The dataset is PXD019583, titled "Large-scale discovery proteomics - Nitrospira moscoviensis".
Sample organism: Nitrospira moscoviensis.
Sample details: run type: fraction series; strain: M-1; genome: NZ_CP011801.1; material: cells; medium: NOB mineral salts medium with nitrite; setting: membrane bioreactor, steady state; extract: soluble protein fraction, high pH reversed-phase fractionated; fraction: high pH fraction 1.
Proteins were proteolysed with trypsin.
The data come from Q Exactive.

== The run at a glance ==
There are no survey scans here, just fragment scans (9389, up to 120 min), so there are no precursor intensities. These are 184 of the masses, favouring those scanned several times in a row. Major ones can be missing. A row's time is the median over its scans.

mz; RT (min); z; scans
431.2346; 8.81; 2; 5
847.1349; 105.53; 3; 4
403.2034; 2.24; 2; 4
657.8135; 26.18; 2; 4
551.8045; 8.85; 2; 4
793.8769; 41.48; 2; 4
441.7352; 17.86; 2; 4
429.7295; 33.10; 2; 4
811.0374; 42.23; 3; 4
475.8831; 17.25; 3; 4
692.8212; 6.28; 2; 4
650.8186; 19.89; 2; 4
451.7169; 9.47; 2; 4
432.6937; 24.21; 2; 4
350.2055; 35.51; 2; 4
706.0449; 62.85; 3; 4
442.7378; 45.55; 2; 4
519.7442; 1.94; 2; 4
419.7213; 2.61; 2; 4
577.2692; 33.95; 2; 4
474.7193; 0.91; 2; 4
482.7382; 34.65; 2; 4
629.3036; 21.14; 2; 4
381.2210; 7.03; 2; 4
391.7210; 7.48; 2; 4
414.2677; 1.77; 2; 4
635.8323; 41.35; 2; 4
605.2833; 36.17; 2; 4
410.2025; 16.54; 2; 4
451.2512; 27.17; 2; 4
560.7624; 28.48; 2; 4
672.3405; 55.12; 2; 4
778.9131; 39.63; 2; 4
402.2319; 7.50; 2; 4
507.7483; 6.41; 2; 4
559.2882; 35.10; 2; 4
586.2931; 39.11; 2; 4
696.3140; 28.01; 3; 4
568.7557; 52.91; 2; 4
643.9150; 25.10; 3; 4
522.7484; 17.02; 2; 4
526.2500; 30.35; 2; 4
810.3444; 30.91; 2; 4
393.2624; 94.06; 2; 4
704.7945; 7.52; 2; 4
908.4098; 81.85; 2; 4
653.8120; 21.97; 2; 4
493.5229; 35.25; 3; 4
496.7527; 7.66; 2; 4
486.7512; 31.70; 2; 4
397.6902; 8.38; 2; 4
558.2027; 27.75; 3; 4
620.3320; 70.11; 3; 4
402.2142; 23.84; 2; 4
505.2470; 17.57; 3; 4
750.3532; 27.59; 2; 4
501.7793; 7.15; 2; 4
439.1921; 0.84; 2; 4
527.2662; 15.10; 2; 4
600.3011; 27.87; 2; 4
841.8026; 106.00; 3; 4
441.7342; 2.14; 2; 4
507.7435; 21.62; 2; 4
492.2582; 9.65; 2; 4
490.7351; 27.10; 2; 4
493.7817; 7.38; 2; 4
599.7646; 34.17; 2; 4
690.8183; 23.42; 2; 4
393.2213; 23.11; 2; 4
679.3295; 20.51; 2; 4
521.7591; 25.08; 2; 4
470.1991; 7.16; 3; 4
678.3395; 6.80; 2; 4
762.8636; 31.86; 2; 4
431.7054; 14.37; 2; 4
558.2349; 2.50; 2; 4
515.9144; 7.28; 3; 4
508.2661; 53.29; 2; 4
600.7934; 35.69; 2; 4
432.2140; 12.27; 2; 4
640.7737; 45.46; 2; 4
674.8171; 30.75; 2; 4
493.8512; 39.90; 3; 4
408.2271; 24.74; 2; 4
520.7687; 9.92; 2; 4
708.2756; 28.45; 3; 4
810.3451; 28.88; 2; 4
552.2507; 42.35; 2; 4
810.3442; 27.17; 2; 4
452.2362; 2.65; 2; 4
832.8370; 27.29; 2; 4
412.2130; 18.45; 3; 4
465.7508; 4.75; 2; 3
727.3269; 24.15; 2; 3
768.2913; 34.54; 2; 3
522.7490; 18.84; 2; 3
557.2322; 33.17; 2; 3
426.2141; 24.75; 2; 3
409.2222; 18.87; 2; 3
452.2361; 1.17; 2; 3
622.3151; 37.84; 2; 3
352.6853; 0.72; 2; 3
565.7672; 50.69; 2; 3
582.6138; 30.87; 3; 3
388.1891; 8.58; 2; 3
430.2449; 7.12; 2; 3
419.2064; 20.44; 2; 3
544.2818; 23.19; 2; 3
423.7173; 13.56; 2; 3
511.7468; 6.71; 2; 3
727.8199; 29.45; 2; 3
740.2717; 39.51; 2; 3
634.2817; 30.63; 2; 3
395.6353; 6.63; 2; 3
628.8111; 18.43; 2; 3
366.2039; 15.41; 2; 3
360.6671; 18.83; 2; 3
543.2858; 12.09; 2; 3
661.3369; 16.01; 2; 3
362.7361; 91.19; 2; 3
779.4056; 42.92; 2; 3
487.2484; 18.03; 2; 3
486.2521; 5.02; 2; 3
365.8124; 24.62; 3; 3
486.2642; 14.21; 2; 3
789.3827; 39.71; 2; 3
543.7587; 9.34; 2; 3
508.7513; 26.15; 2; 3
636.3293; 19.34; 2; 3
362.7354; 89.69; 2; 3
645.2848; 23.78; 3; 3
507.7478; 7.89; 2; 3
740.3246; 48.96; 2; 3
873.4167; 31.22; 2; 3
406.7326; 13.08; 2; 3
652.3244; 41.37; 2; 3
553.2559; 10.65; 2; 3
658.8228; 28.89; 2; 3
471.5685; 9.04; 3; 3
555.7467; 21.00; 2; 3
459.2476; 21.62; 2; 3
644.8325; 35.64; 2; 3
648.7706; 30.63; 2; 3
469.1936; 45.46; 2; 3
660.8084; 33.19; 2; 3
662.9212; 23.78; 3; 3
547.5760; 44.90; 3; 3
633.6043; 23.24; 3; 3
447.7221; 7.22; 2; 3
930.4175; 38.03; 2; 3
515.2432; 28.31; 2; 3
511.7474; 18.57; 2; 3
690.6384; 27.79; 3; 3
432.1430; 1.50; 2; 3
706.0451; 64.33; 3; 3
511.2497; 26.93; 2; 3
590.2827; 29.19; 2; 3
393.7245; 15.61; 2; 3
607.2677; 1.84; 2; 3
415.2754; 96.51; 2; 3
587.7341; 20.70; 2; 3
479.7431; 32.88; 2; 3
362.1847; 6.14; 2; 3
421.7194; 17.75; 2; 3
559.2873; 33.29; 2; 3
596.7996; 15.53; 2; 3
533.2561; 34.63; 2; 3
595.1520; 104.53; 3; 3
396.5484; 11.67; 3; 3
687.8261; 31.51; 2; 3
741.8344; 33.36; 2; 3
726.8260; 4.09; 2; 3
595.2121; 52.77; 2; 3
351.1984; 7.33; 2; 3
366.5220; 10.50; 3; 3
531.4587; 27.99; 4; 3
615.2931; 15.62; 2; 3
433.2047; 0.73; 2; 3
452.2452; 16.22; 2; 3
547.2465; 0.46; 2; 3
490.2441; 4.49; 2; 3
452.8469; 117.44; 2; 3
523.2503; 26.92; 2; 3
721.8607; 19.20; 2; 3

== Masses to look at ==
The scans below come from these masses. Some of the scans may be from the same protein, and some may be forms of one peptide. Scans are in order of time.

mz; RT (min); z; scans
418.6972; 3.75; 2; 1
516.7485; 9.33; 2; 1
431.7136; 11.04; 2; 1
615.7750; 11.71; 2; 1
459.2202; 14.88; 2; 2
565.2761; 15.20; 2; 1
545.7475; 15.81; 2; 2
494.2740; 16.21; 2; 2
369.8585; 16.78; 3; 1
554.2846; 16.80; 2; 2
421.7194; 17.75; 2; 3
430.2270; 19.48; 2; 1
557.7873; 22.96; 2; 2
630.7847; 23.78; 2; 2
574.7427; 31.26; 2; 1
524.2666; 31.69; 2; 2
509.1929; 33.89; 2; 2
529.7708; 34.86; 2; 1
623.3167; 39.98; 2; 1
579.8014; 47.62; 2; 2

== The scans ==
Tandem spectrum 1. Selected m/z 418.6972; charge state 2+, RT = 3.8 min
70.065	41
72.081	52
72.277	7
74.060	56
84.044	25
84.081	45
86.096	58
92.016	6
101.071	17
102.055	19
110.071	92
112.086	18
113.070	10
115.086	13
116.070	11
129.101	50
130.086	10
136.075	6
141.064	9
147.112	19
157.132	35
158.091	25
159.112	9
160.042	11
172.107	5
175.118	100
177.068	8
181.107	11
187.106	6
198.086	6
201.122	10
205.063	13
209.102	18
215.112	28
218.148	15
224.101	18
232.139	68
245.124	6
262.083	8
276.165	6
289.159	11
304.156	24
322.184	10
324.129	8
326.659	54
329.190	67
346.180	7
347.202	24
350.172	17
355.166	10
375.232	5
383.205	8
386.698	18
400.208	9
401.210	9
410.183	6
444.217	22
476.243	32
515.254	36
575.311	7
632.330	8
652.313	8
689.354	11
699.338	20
Fragment ions: 175.118 y1, 276.165 y2, 347.202 y3, 476.243 y4, 575.311 y5, 632.330 y6, 689.354 y7, 205.063 b2, 262.083 b3, 158.091 y1-NH3, 329.190 y3-H2O, 141.064 b2-CH4SO, 198.086 b3-CH4SO, 177.068 a2, 386.698 parent-CH4SO²⁺, 410.183 parent-NH3²⁺, 72.081 V immonium, 74.060 T immonium, 84.044 E-H2O immonium, 102.055 E immonium, 112.086 R-NH3 immonium
Peptide: M[Oxidation]GGVEATR 99%
Protein: Transcriptional regulatory protein LiaR (liaR, A0A0K2G7I0)

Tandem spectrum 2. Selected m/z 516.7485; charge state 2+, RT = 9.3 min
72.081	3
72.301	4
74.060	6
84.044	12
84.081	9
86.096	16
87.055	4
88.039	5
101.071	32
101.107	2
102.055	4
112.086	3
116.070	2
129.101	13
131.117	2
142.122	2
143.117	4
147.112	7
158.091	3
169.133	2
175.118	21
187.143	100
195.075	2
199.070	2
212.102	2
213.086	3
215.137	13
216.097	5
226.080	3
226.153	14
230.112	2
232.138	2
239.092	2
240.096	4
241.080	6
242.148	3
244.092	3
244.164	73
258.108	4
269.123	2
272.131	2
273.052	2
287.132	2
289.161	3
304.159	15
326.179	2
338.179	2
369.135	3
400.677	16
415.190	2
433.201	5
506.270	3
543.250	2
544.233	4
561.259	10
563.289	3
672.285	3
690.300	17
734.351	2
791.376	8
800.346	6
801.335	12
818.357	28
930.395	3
Fragment ions: 175.118 y1, 304.159 y2, 433.201 y3, 561.259 y4, 690.300 y5, 818.357 y6, 215.137 b2, 158.091 y1-NH3, 287.132 y2-NH3, 415.190 y3-H2O, 543.250 y4-H2O, 544.233 y4-NH3, 272.131 y4-H2O²⁺, 672.285 y5-H2O, 800.346 y6-H2O, 801.335 y6-NH3, 400.677 y6-H2O²⁺, 74.060 a1, 187.143 a2, 230.112 int QE-CO, 240.096 int QE-H2O, 242.148 int LQ, 258.108 int QE, 84.044 E-H2O immonium, 86.096 L/I immonium, 101.071 Q immonium, 102.055 E immonium, 112.086 R-NH3 immonium
Peptide: TLQEQEER 99%
Protein: Putative RNA polymerase-binding protein DksA (NITMOv2_0208, A0A0K2G7Q6)

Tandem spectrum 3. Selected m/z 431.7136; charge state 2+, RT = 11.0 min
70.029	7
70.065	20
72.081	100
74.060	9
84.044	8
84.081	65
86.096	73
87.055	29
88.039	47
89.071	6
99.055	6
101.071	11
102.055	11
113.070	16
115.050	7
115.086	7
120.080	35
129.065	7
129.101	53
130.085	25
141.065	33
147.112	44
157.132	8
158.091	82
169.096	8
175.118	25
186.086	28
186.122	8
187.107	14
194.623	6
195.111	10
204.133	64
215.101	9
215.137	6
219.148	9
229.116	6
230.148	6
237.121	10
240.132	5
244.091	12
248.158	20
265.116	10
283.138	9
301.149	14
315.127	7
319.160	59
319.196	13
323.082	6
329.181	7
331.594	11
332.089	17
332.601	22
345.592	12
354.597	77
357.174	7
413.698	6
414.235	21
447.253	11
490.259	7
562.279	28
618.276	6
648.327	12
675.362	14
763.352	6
Fragment ions: 175.118 y1, 490.259 y4, 648.327 y6, 763.352 y7, 215.101 b2, 158.091 y1-NH3, 237.121 y4-NH3²⁺, 187.107 a2, 72.081 V immonium, 74.060 T immonium, 86.096 L/I immonium, 88.039 D immonium
Peptide: VDGTLSDR 95%
Protein: 3-isopropylmalate dehydratase large subunit (leuC, A0A0K2GK01)

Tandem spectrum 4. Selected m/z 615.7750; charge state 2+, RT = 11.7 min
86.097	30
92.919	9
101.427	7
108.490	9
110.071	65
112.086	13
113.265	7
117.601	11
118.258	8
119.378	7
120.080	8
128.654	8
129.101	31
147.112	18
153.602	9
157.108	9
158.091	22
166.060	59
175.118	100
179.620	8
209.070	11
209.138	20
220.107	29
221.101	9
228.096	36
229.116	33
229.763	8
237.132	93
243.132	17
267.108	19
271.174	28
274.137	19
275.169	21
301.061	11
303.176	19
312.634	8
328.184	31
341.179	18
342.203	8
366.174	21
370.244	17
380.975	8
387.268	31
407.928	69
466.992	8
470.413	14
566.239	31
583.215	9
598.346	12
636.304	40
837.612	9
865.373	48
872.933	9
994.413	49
Fragment ions: 175.118 y1, 303.176 y2, 636.304 y5, 865.373 y8, 994.413 y9, 566.239 y10²⁺, 237.132 b2, 366.174 b3, 157.108 y1-H2O, 158.091 y1-NH3, 209.138 a2, 267.108 int HE, 110.071 H immonium, 112.086 R-NH3 immonium, 120.080 F immonium
Peptide: VHEGGDGFEQR 99%
Protein: Uncharacterized protein (NITMOv2_4145, A0A0K2GIT5)

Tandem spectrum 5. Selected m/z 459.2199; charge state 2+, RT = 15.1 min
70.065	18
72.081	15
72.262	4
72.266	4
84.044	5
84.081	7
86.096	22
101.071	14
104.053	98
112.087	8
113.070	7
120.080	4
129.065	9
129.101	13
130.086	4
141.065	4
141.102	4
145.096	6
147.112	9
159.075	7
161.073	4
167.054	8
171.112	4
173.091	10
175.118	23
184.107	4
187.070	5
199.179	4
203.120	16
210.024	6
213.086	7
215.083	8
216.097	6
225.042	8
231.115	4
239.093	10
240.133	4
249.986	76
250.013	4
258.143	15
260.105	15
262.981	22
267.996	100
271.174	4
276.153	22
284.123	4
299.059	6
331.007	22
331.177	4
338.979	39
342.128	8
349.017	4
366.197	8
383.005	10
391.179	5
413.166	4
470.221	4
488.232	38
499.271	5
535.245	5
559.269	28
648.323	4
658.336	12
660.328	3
Fragment ions: 147.112 y1, 276.153 y2, 391.179 y3, 488.232 y4, 559.269 y5, 658.336 y6, 129.065 b2, 260.105 b3, 129.101 y1-H2O, 130.086 y1-NH3, 258.143 y2-H2O, 470.221 y4-H2O, 101.071 a2, 284.123 int APD, 342.128 int PDE, 413.166 int APDE, 70.065 P immonium, 72.081 V immonium, 84.044 E-H2O immonium, 84.081 K-NH3 immonium, 104.053 M immonium
Peptide: AGMVAPDEK 99%
Protein: 3-isopropylmalate dehydratase large subunit (leuC, A0A0K2GK01)

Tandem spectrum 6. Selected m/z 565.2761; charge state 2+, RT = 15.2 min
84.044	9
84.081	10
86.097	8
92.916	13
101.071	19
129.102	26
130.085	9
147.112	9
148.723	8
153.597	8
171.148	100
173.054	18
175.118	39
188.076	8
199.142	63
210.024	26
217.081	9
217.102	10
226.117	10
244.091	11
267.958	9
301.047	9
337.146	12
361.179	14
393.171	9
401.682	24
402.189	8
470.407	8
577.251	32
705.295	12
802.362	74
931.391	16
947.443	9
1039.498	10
Fragment ions: 175.118 y1, 361.179 y3, 577.251 y5, 802.362 y7, 401.682 y7²⁺, 931.391 y8, 199.142 b2, 393.171 y7-NH3²⁺, 171.148 a2, 217.081 int SE, 226.117 int PQ, 84.044 E-H2O immonium, 101.071 Q immonium
Peptide: VVEPQSEADR 99%
Protein: 6-phosphogluconolactonase (pgl, A0A0K2G6Y4)

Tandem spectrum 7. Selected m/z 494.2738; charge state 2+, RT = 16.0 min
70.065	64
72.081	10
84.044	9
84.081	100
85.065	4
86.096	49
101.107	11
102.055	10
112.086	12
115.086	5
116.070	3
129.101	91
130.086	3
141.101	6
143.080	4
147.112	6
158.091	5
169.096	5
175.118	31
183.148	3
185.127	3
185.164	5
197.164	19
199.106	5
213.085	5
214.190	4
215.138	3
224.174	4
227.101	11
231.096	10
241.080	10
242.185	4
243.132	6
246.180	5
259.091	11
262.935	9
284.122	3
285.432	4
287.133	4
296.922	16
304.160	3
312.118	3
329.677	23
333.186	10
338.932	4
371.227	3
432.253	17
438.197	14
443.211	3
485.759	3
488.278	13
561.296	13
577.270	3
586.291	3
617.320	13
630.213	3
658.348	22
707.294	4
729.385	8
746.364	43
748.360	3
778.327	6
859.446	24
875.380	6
Fragment ions: 175.118 y1, 304.160 y2, 488.278 y4, 617.320 y5, 746.364 y6, 859.446 y7, 242.185 b2, 371.227 b3, 158.091 y1-NH3, 287.133 y2-NH3, 224.174 b2-H2O, 101.107 a1, 214.190 a2, 485.759 parent-NH3²⁺, 443.211 int IEEA, 84.044 E-H2O immonium, 84.081 K-NH3 immonium, 86.096 L/I immonium, 102.055 E immonium, 112.086 R-NH3 immonium
Peptide: KIEEALER 99%
Protein: Putative RNA polymerase-binding protein DksA (NITMOv2_0208, A0A0K2G7Q6)
Likely interfering peptide: EEAPEVSAR [z=2] - 259.091 b2, 333.186 y3, 432.253 y4, 561.296 y5, 658.348 y6, 729.385 y7

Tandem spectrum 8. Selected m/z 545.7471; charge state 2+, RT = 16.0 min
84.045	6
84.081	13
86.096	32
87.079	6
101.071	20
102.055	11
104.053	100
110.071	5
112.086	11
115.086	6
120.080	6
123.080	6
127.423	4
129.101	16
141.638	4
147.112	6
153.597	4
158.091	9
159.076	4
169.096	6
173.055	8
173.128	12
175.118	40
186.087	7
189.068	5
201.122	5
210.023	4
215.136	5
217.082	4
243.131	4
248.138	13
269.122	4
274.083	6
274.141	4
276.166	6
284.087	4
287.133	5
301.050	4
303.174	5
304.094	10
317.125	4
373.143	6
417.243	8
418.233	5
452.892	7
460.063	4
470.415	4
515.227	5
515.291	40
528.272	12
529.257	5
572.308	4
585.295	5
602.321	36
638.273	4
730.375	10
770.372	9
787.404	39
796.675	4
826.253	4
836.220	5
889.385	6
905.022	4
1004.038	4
Fragment ions: 175.118 y1, 276.166 y2, 515.291 y5, 602.321 y6, 730.375 y7, 787.404 y8, 173.055 b2, 304.094 b3, 158.091 y1-NH3, 585.295 y6-NH3, 770.372 y8-NH3, 169.096 int PA, 186.087 int GQ, 189.068 int GM, 317.125 int MGQ, 84.045 Q-NH3 immonium, 101.071 Q immonium, 104.053 M immonium, 112.086 R-NH3 immonium
Peptide: DGMGQSPAATR 99%
Protein: Urease subunit alpha (ureC, A0A0K2G9Q9)

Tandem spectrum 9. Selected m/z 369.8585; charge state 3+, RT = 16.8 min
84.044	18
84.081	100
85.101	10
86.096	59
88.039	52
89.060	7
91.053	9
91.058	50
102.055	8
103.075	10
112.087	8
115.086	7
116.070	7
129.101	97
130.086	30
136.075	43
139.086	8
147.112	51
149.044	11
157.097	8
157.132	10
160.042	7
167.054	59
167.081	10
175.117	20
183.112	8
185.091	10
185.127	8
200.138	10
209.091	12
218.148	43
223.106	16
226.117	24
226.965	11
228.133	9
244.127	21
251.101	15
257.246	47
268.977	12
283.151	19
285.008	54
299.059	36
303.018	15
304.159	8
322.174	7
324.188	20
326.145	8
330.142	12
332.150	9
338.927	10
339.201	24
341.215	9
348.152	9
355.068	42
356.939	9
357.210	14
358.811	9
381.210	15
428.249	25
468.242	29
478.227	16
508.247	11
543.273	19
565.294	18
Fragment ions: 147.112 y1, 218.148 y2, 381.210 y3, 468.242 y4, 565.294 y5, 283.151 y5²⁺, 244.127 b2, 357.210 b3, 428.249 b4, 543.273 b5, 129.101 y1-H2O, 130.086 y1-NH3, 200.138 y2-H2O, 332.150 y6-NH3²⁺, 226.117 b2-H2O, 339.201 b3-H2O, 88.039 a1, 330.142 int PSY-H2O, 348.152 int PSY, 84.081 K-NH3 immonium, 86.096 L/I immonium, 136.075 Y immonium
Peptide: DKLADPSYAK 99%
Protein: Adenylate kinase (adk, A0A0K2G9N7)

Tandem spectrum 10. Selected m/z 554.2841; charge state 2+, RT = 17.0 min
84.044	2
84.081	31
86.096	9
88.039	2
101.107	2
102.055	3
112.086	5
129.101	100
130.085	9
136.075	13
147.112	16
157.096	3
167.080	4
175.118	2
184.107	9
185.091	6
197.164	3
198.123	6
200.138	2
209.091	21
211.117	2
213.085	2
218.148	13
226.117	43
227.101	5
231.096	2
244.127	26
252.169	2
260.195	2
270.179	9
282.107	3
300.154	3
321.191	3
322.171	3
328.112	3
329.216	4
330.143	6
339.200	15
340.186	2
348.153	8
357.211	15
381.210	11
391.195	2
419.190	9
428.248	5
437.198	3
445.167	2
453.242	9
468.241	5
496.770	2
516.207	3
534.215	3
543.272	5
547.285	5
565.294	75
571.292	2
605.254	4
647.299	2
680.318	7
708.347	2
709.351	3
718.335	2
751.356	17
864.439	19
The same neutral mass as scan 9, in a different charge state and at about the same time. Recurring here: scan 9's b3, b4, b5, y1, y2, y3, y4 and y5.
Fragment ions: 147.112 y1, 218.148 y2, 381.210 y3, 468.241 y4, 565.294 y5, 680.318 y6, 751.356 y7, 864.439 y8, 496.770 y9²⁺, 244.127 b2, 357.211 b3, 428.248 b4, 543.272 b5, 129.101 y1-H2O, 130.085 y1-NH3, 200.138 y2-H2O, 547.285 y5-H2O, 226.117 b2-H2O, 227.101 b2-NH3, 339.200 b3-H2O, 340.186 b3-NH3, 709.351 b7-H2O, 437.198 b8-NH3²⁺, 88.039 a1, 329.216 a3, 157.096 int PS-CO, 167.080 int PS-H2O, 185.091 int PS, 213.085 int DP, 300.154 int LAD, 330.143 int PSY-H2O, 348.153 int PSY, 419.190 int PSYA, 84.081 K-NH3 immonium, 86.096 L/I immonium, 101.107 K immonium, 136.075 Y immonium
Peptide: DKLADPSYAK 99%
Protein: Adenylate kinase (adk, A0A0K2G9N7)

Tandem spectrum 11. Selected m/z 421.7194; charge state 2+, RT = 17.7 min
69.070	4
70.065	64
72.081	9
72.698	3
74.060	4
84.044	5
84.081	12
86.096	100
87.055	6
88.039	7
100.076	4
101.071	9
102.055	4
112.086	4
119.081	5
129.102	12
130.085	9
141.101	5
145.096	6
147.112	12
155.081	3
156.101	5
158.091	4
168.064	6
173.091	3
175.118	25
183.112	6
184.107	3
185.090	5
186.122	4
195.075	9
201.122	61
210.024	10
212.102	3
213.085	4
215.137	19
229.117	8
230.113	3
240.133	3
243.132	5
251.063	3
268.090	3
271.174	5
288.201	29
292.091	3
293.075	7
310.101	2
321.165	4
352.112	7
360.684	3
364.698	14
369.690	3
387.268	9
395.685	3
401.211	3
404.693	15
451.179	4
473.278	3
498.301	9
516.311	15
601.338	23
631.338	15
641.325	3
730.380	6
Fragment ions: 175.118 y1, 288.201 y2, 387.268 y3, 516.311 y4, 631.338 y5, 364.698 y6²⁺, 212.102 b2, 158.091 y1-NH3, 271.174 y2-NH3, 498.301 y4-H2O, 195.075 b2-NH3, 310.101 b3-NH3, 87.055 a1, 184.107 a2, 185.090 int PD-CO, 201.122 int EV-CO, 213.085 int PD, 229.117 int EV, 70.065 P immonium, 72.081 V immonium, 84.044 E-H2O immonium, 86.096 L/I immonium, 88.039 D immonium, 102.055 E immonium, 112.086 R-NH3 immonium
Peptide: NPDEVLR 99%
Protein: Small ribosomal subunit protein uS5 (rpsE, A0A0K2G9K2)

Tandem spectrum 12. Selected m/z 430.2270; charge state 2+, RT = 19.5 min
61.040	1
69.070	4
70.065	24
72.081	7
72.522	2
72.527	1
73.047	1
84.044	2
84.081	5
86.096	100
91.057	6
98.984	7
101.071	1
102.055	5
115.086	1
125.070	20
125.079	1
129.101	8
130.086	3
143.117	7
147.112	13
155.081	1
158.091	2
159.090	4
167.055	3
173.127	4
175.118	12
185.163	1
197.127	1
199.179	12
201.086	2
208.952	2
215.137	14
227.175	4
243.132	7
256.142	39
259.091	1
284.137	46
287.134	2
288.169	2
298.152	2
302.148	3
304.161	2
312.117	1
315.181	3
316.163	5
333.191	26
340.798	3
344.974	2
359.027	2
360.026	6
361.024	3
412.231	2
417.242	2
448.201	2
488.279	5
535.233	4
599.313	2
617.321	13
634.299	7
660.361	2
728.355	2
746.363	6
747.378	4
Against scan 7, this peptide measures about 128.09 Da lighter. The peaks in common include that scan's y1, y2, y4, y5 and y6. Shifted by that mass: that scan's b3 to 243.132 (b2 here).
Fragment ions: 175.118 y1, 304.161 y2, 417.242 y3, 488.279 y4, 617.321 y5, 746.363 y6, 243.132 b2, 158.091 y1-NH3, 287.134 y2-NH3, 599.313 y5-H2O, 728.355 y6-H2O, 215.137 a2, 84.044 E-H2O immonium, 86.096 L/I immonium, 102.055 E immonium
Peptide: IEEALER 75% / LEEAIER 25%
Leucine and isoleucine cannot be told apart here.
Protein: Putative RNA polymerase-binding protein DksA (NITMOv2_0208, A0A0K2G7Q6)
Likely interfering peptide: LLVSDGEK [z=2] - 147.112 y1, 227.175 b2, 448.201 y4, 535.233 y5, 634.299 y6, 747.378 y7

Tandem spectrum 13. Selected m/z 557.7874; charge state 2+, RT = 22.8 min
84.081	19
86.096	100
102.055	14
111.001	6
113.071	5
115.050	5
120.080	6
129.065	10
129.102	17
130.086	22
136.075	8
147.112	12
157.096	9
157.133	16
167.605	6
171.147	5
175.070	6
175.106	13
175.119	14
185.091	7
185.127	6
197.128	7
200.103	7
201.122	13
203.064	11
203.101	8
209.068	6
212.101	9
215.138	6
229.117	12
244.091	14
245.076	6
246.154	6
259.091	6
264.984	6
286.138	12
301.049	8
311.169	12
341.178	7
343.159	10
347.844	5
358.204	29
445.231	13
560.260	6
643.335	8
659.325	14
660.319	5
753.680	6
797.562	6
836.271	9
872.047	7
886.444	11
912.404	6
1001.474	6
Fragment ions: 147.112 y1, 358.204 y3, 445.231 y4, 560.260 y5, 659.325 y6, 886.444 y9, 1001.474 y10, 229.117 b2, 286.138 b3, 129.102 y1-H2O, 130.086 y1-NH3, 341.178 y3-NH3, 201.122 a2, 244.091 int DGA, 343.159 int DGAV, 84.081 K-NH3 immonium, 86.096 L/I immonium
Peptide: IDGAVVDSPNK 99%
Protein: Putative periplasmic serine endoprotease DegP-like (NITMOv2_2058, A0A0K2GC01)

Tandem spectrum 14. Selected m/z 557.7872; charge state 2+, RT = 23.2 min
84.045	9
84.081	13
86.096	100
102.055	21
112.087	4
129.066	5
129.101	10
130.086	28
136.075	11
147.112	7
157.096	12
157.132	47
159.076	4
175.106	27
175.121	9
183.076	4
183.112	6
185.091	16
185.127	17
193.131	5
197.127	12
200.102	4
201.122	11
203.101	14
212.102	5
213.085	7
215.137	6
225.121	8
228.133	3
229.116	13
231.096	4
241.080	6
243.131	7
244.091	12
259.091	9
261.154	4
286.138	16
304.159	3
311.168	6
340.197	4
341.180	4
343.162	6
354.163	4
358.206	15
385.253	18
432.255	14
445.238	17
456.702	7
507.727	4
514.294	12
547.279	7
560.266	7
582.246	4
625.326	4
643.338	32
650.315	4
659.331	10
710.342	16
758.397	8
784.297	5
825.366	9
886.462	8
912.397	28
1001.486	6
The same precursor as scan 13 and at about the same time. The peaks in common include that scan's b3, y1, y3, y4, y5, y6, y9 and y10.
Fragment ions: 147.112 y1, 261.154 y2, 358.206 y3, 445.238 y4, 560.266 y5, 659.331 y6, 758.397 y7, 886.462 y9, 1001.486 y10, 229.116 b2, 286.138 b3, 129.101 y1-H2O, 130.086 y1-NH3, 340.197 y3-H2O, 341.180 y3-NH3, 201.122 a2, 228.133 int GAV, 244.091 int DGA, 343.162 int DGAV, 84.081 K-NH3 immonium, 86.096 L/I immonium
Peptide: IDGAVVDSPNK 99%
Protein: Putative periplasmic serine endoprotease DegP-like (NITMOv2_2058, A0A0K2GC01)

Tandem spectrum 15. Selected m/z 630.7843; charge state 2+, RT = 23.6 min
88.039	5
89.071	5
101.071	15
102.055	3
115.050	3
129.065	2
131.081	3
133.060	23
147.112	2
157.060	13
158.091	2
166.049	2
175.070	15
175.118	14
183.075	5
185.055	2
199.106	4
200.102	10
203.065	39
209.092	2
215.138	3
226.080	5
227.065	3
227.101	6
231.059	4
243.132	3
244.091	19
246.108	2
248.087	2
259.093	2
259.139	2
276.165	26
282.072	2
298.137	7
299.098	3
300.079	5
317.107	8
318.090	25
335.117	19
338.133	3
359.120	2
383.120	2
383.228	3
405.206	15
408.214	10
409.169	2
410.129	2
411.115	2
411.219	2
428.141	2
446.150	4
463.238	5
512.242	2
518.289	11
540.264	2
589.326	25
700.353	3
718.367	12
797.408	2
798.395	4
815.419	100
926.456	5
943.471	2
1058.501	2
Fragment ions: 175.118 y1, 276.165 y2, 405.206 y3, 518.289 y4, 589.326 y5, 718.367 y6, 815.419 y7, 408.214 y7²⁺, 943.471 y8, 1058.501 y9, 203.065 b2, 318.090 b3, 446.150 b4, 158.091 y1-NH3, 259.139 y2-NH3, 700.353 y6-H2O, 797.408 y7-H2O, 798.395 y7-NH3, 926.456 y8-NH3, 463.238 y8-H2O²⁺, 185.055 b2-H2O, 300.079 b3-H2O, 428.141 b4-H2O, 175.070 a2, 199.106 int PE-CO, 209.092 int PE-H2O, 215.138 int IE-CO, 227.101 int PE, 231.059 int DD, 243.132 int IE, 244.091 int DQ, 298.137 int PEA, 359.120 int DDQ, 411.219 int PEAI, 540.264 int PEAIE, 88.039 D immonium, 101.071 Q immonium, 102.055 E immonium
Peptide: SDDQPEAIETR 99%
Protein: Adenylate kinase (adk, A0A0K2G9N7)

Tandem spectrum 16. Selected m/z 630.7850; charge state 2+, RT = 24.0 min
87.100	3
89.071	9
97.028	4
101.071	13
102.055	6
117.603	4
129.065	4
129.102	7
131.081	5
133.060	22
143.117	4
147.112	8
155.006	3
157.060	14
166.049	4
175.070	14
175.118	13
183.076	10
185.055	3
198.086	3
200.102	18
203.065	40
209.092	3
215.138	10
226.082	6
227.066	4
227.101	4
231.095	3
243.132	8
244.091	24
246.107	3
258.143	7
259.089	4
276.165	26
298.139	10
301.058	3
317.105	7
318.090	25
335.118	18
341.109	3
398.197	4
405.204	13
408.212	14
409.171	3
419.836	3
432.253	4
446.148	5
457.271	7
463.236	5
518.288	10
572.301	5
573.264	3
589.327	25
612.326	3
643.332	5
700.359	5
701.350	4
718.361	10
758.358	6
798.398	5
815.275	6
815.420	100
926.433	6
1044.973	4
Same precursor as scan 15 and at about the same time. The peaks in common include that scan's y1, y2, y3, y4, y5, y6, y7 and y7²⁺.
Fragment ions: 175.118 y1, 276.165 y2, 405.204 y3, 518.288 y4, 589.327 y5, 718.361 y6, 815.420 y7, 408.212 y7²⁺, 203.065 b2, 318.090 b3, 446.148 b4, 572.301 y5-NH3, 700.359 y6-H2O, 701.350 y6-NH3, 798.398 y7-NH3, 463.236 y8-H2O²⁺, 185.055 b2-H2O, 175.070 a2, 209.092 int PE-H2O, 215.138 int IE-CO, 227.101 int PE, 231.095 int ET, 243.132 int IE, 244.091 int DQ, 298.139 int PEA, 101.071 Q immonium, 102.055 E immonium
Peptide: SDDQPEAIETR 99%
Protein: Adenylate kinase (adk, A0A0K2G9N7)

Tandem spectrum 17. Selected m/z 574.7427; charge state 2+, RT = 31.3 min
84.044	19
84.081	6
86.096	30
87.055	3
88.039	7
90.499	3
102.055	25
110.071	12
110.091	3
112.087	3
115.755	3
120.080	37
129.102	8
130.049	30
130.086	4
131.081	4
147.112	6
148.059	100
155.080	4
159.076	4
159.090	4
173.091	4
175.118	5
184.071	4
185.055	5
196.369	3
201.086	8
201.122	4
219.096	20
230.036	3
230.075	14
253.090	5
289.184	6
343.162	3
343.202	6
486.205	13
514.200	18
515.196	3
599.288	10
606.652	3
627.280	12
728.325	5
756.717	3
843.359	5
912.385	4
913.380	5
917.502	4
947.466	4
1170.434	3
Fragment ions: 148.059 y1, 219.096 y2, 514.200 b4, 627.280 b5, 728.325 b6, 843.359 b7, 130.049 y1-H2O, 201.086 y2-H2O, 912.385 b8-H2O, 486.205 a4, 599.288 a5, 131.081 int SA-CO, 159.076 int SA, 230.075 int ND, 253.090 int DH, 84.044 E-H2O immonium, 86.096 L/I immonium, 87.055 N immonium, 88.039 D immonium, 102.055 E immonium, 110.071 H immonium, 120.080 F immonium, 913.380 b8-H2O isotope
Peptide: FNDHITDSAE 99%
Protein: Lipoprotein (NITMOv2_0600, A0A0K2G7T7)

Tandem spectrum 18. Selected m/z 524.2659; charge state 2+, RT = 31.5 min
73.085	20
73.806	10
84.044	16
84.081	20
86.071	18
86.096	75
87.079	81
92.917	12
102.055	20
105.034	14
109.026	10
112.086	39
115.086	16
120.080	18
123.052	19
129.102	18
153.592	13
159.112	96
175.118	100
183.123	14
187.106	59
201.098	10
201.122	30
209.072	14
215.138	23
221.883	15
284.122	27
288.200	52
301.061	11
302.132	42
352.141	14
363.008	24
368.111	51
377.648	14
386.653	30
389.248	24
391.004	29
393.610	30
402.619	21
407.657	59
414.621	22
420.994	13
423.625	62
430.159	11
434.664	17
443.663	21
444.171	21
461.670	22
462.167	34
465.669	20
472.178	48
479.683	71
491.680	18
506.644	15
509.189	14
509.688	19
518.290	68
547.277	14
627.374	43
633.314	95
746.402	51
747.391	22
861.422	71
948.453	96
Fragment ions: 175.118 y1, 288.200 y2, 389.248 y3, 518.290 y4, 633.314 y5, 746.402 y6, 861.422 y7, 948.453 y8, 187.106 b2, 302.132 b3, 284.122 b3-H2O, 159.112 a2, 215.138 int TI, 84.044 E-H2O immonium, 86.096 L/I immonium, 102.055 E immonium, 112.086 R-NH3 immonium
Peptide: VSDLDETIR 99%
Protein: Putative lactoylglutathione lyase (NITMOv2_0524, A0A0K2G7Q7)

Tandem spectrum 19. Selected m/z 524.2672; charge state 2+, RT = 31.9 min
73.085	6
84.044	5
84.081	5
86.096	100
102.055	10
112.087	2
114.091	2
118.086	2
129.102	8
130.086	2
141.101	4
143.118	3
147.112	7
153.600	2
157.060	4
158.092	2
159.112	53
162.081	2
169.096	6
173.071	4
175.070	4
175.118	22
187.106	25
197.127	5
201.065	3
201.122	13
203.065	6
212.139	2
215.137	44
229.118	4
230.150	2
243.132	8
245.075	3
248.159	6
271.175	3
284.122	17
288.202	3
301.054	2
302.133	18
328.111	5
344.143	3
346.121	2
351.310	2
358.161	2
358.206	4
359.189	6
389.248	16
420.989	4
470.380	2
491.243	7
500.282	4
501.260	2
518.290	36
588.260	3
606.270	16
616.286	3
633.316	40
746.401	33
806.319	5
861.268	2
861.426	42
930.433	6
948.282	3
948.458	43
The same precursor as scan 18 and at about the same time. Recurring here: scan 18's y1, y2, y3, y4, y5, y6, y7 and y8.
Fragment ions: 175.118 y1, 288.202 y2, 389.248 y3, 518.290 y4, 633.316 y5, 746.401 y6, 861.426 y7, 948.458 y8, 187.106 b2, 302.133 b3, 158.092 y1-NH3, 271.175 y2-NH3, 500.282 y4-H2O, 501.260 y4-NH3, 616.286 y5-NH3, 169.096 b2-H2O, 284.122 b3-H2O, 159.112 a2, 175.070 int SD-CO, 197.127 int TI-H2O, 201.122 int DL-CO, 203.065 int SD, 215.137 int TI, 229.118 int DL, 245.075 int DE, 328.111 int DET-H2O, 344.143 int DLD, 346.121 int DET, 358.161 int LDE, 84.044 E-H2O immonium, 86.096 L/I immonium, 102.055 E immonium, 112.087 R-NH3 immonium
Peptide: VSDLDETIR 99%
Protein: Putative lactoylglutathione lyase (NITMOv2_0524, A0A0K2G7Q7)

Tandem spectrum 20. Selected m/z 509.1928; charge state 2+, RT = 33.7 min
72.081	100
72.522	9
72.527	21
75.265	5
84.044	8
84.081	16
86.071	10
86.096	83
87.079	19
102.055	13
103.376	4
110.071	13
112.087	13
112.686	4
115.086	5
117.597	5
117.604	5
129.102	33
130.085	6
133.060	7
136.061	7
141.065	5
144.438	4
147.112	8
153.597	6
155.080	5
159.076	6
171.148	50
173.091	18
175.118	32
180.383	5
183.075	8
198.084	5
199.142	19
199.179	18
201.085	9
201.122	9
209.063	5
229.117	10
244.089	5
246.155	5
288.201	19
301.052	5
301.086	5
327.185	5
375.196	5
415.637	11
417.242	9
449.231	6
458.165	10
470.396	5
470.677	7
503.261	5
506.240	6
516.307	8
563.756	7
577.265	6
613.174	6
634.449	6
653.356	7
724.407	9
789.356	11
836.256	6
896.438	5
Fragment ions: no ion series assigned
Peptide: not identified

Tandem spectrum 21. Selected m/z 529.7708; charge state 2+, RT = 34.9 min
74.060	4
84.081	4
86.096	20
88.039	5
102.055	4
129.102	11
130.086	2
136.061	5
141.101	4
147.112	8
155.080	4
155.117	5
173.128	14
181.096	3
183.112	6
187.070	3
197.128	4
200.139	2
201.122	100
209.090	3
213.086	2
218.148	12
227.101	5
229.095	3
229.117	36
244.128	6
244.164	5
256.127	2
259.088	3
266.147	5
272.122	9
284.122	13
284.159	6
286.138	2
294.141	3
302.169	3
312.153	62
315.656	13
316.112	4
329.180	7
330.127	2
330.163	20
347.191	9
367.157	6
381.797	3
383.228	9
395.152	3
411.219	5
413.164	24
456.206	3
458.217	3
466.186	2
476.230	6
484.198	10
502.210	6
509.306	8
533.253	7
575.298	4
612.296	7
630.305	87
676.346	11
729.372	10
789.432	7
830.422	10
Fragment ions: 147.112 y1, 218.148 y2, 347.191 y3, 476.230 y4, 533.253 y5, 630.305 y6, 315.656 y6²⁺, 729.372 y7, 830.422 y8, 229.117 b2, 330.163 b3, 129.102 y1-H2O, 130.086 y1-NH3, 200.139 y2-H2O, 329.180 y3-H2O, 458.217 y4-H2O, 612.296 y6-H2O, 312.153 b3-H2O, 411.219 b4-H2O, 88.039 a1, 201.122 a2, 302.169 a3, 155.080 int PG, 187.070 int GE, 197.128 int VP, 259.088 int EE, 284.122 int PGE, 316.112 int GEE, 330.127 int EEA, 413.164 int PGEE, 484.198 int PGEEA, 74.060 T immonium, 84.081 K-NH3 immonium, 86.096 L/I immonium, 102.055 E immonium
Peptide: DLTVPGEEAK 99%
Protein: Urease subunit alpha (ureC, A0A0K2G9Q9)

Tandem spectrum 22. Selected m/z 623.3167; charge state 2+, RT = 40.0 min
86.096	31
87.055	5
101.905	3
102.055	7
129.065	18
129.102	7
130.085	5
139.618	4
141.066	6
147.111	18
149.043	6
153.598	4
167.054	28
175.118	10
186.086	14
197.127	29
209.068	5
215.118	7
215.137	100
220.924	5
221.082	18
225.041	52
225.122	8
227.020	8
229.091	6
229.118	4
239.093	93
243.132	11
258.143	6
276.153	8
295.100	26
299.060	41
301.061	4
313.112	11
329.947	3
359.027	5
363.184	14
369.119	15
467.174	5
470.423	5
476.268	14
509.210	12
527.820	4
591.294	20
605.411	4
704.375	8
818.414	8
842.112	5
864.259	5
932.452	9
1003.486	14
Fragment ions: 147.111 y1, 276.153 y2, 363.184 y3, 476.268 y4, 591.294 y5, 704.375 y6, 818.414 y7, 932.452 y8, 1003.486 y9, 243.132 b2, 129.102 y1-H2O, 130.085 y1-NH3, 258.143 y2-H2O, 225.122 b2-H2O, 102.055 a1, 215.137 a2, 86.096 L/I immonium, 87.055 N immonium
Peptide: EIANNLDLSEK 99%
Protein: Transcriptional regulatory protein LiaR (liaR, A0A0K2G7I0)

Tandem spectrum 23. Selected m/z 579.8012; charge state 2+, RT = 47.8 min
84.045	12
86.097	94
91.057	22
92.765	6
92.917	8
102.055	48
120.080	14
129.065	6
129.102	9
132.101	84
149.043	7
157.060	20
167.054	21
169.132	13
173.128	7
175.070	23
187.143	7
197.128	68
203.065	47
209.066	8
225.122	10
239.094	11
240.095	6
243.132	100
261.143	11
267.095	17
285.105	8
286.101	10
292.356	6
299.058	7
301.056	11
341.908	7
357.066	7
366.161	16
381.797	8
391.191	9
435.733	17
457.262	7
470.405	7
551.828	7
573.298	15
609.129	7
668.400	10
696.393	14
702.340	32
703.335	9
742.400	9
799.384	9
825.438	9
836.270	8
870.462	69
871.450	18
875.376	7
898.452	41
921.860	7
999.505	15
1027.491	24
Fragment ions: 132.101 y1, 261.143 y2, 457.262 y4, 742.400 y6, 203.065 b2, 573.298 b5, 702.340 b6, 799.384 b7, 898.452 b8, 1027.491 b9, 243.132 y2-H2O, 286.101 b3-H2O, 391.191 b7-H2O²⁺, 175.070 a2, 870.462 a8, 999.505 a9, 169.132 int PV-CO, 197.128 int PV, 84.045 E-H2O immonium, 86.097 L/I immonium, 102.055 E immonium
Peptide: SDTIREPVEI 99%
Protein: Uncharacterized protein (NITMOv2_3488, A0A0K2GFZ4)

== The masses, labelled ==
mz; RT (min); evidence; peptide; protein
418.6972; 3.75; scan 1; M[Oxidation]GGVEATR; liaR
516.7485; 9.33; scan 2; TLQEQEER; Putative RNA polymerase-binding protein DksA (A0A0K2G7Q6)
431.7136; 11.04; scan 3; VDGTLSDR; leuC
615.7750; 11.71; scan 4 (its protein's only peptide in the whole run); VHEGGDGFEQR; Uncharacterized protein (A0A0K2GIT5) (rests on one peptide)
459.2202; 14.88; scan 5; AGMVAPDEK; leuC
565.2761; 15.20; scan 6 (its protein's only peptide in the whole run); VVEPQSEADR; pgl (rests on one peptide)
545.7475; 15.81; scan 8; DGMGQSPAATR; ureC
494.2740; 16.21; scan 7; KIEEALER; Putative RNA polymerase-binding protein DksA (A0A0K2G7Q6)
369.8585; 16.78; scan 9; DKLADPSYAK; adk
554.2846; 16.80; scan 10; DKLADPSYAK; adk
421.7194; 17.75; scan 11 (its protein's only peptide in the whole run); NPDEVLR; rpsE (rests on one peptide)
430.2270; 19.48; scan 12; IEEALER (I or L uncertain); Putative RNA polymerase-binding protein DksA (A0A0K2G7Q6)
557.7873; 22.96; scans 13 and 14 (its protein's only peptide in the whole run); IDGAVVDSPNK; Putative periplasmic serine endoprotease DegP-like (A0A0K2GC01) (rests on one peptide)
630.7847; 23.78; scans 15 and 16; SDDQPEAIETR; adk
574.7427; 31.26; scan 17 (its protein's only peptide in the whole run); FNDHITDSAE; Lipoprotein (A0A0K2G7T7) (rests on one peptide)
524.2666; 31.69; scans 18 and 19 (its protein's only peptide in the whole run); VSDLDETIR; Putative lactoylglutathione lyase (A0A0K2G7Q7) (rests on one peptide)
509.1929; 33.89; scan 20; no label; -
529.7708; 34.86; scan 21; DLTVPGEEAK; ureC
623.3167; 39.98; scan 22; EIANNLDLSEK; liaR
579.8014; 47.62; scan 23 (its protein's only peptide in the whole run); SDTIREPVEI; Uncharacterized protein (A0A0K2GFZ4) (rests on one peptide)

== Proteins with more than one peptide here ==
- Scans 1 and 22: 2 peptides of Transcriptional regulatory protein LiaR (liaR, A0A0K2G7I0). These scans cover residues 62-69 and 176-186 of its 223 residues.
- Scans 2, 7 and 12: 3 peptides of Putative RNA polymerase-binding protein DksA (NITMOv2_0208, A0A0K2G7Q6). These scans cover residues 98-105 and 140-147 of its 150 residues.
- Scans 3 and 5: 2 peptides of 3-isopropylmalate dehydratase large subunit (leuC, A0A0K2GK01). These scans cover residues 171-178 and 231-239 of its 467 residues.
- Scans 8 and 21: 2 peptides of Urease subunit alpha (ureC, A0A0K2G9Q9). These scans cover residues 34-43 and 52-62 of its 575 residues.
- Scans 9, 10, 15 and 16: 2 peptides of Adenylate kinase (adk, A0A0K2G9N7). These scans cover residues 70-79 and 161-171 of its 218 residues.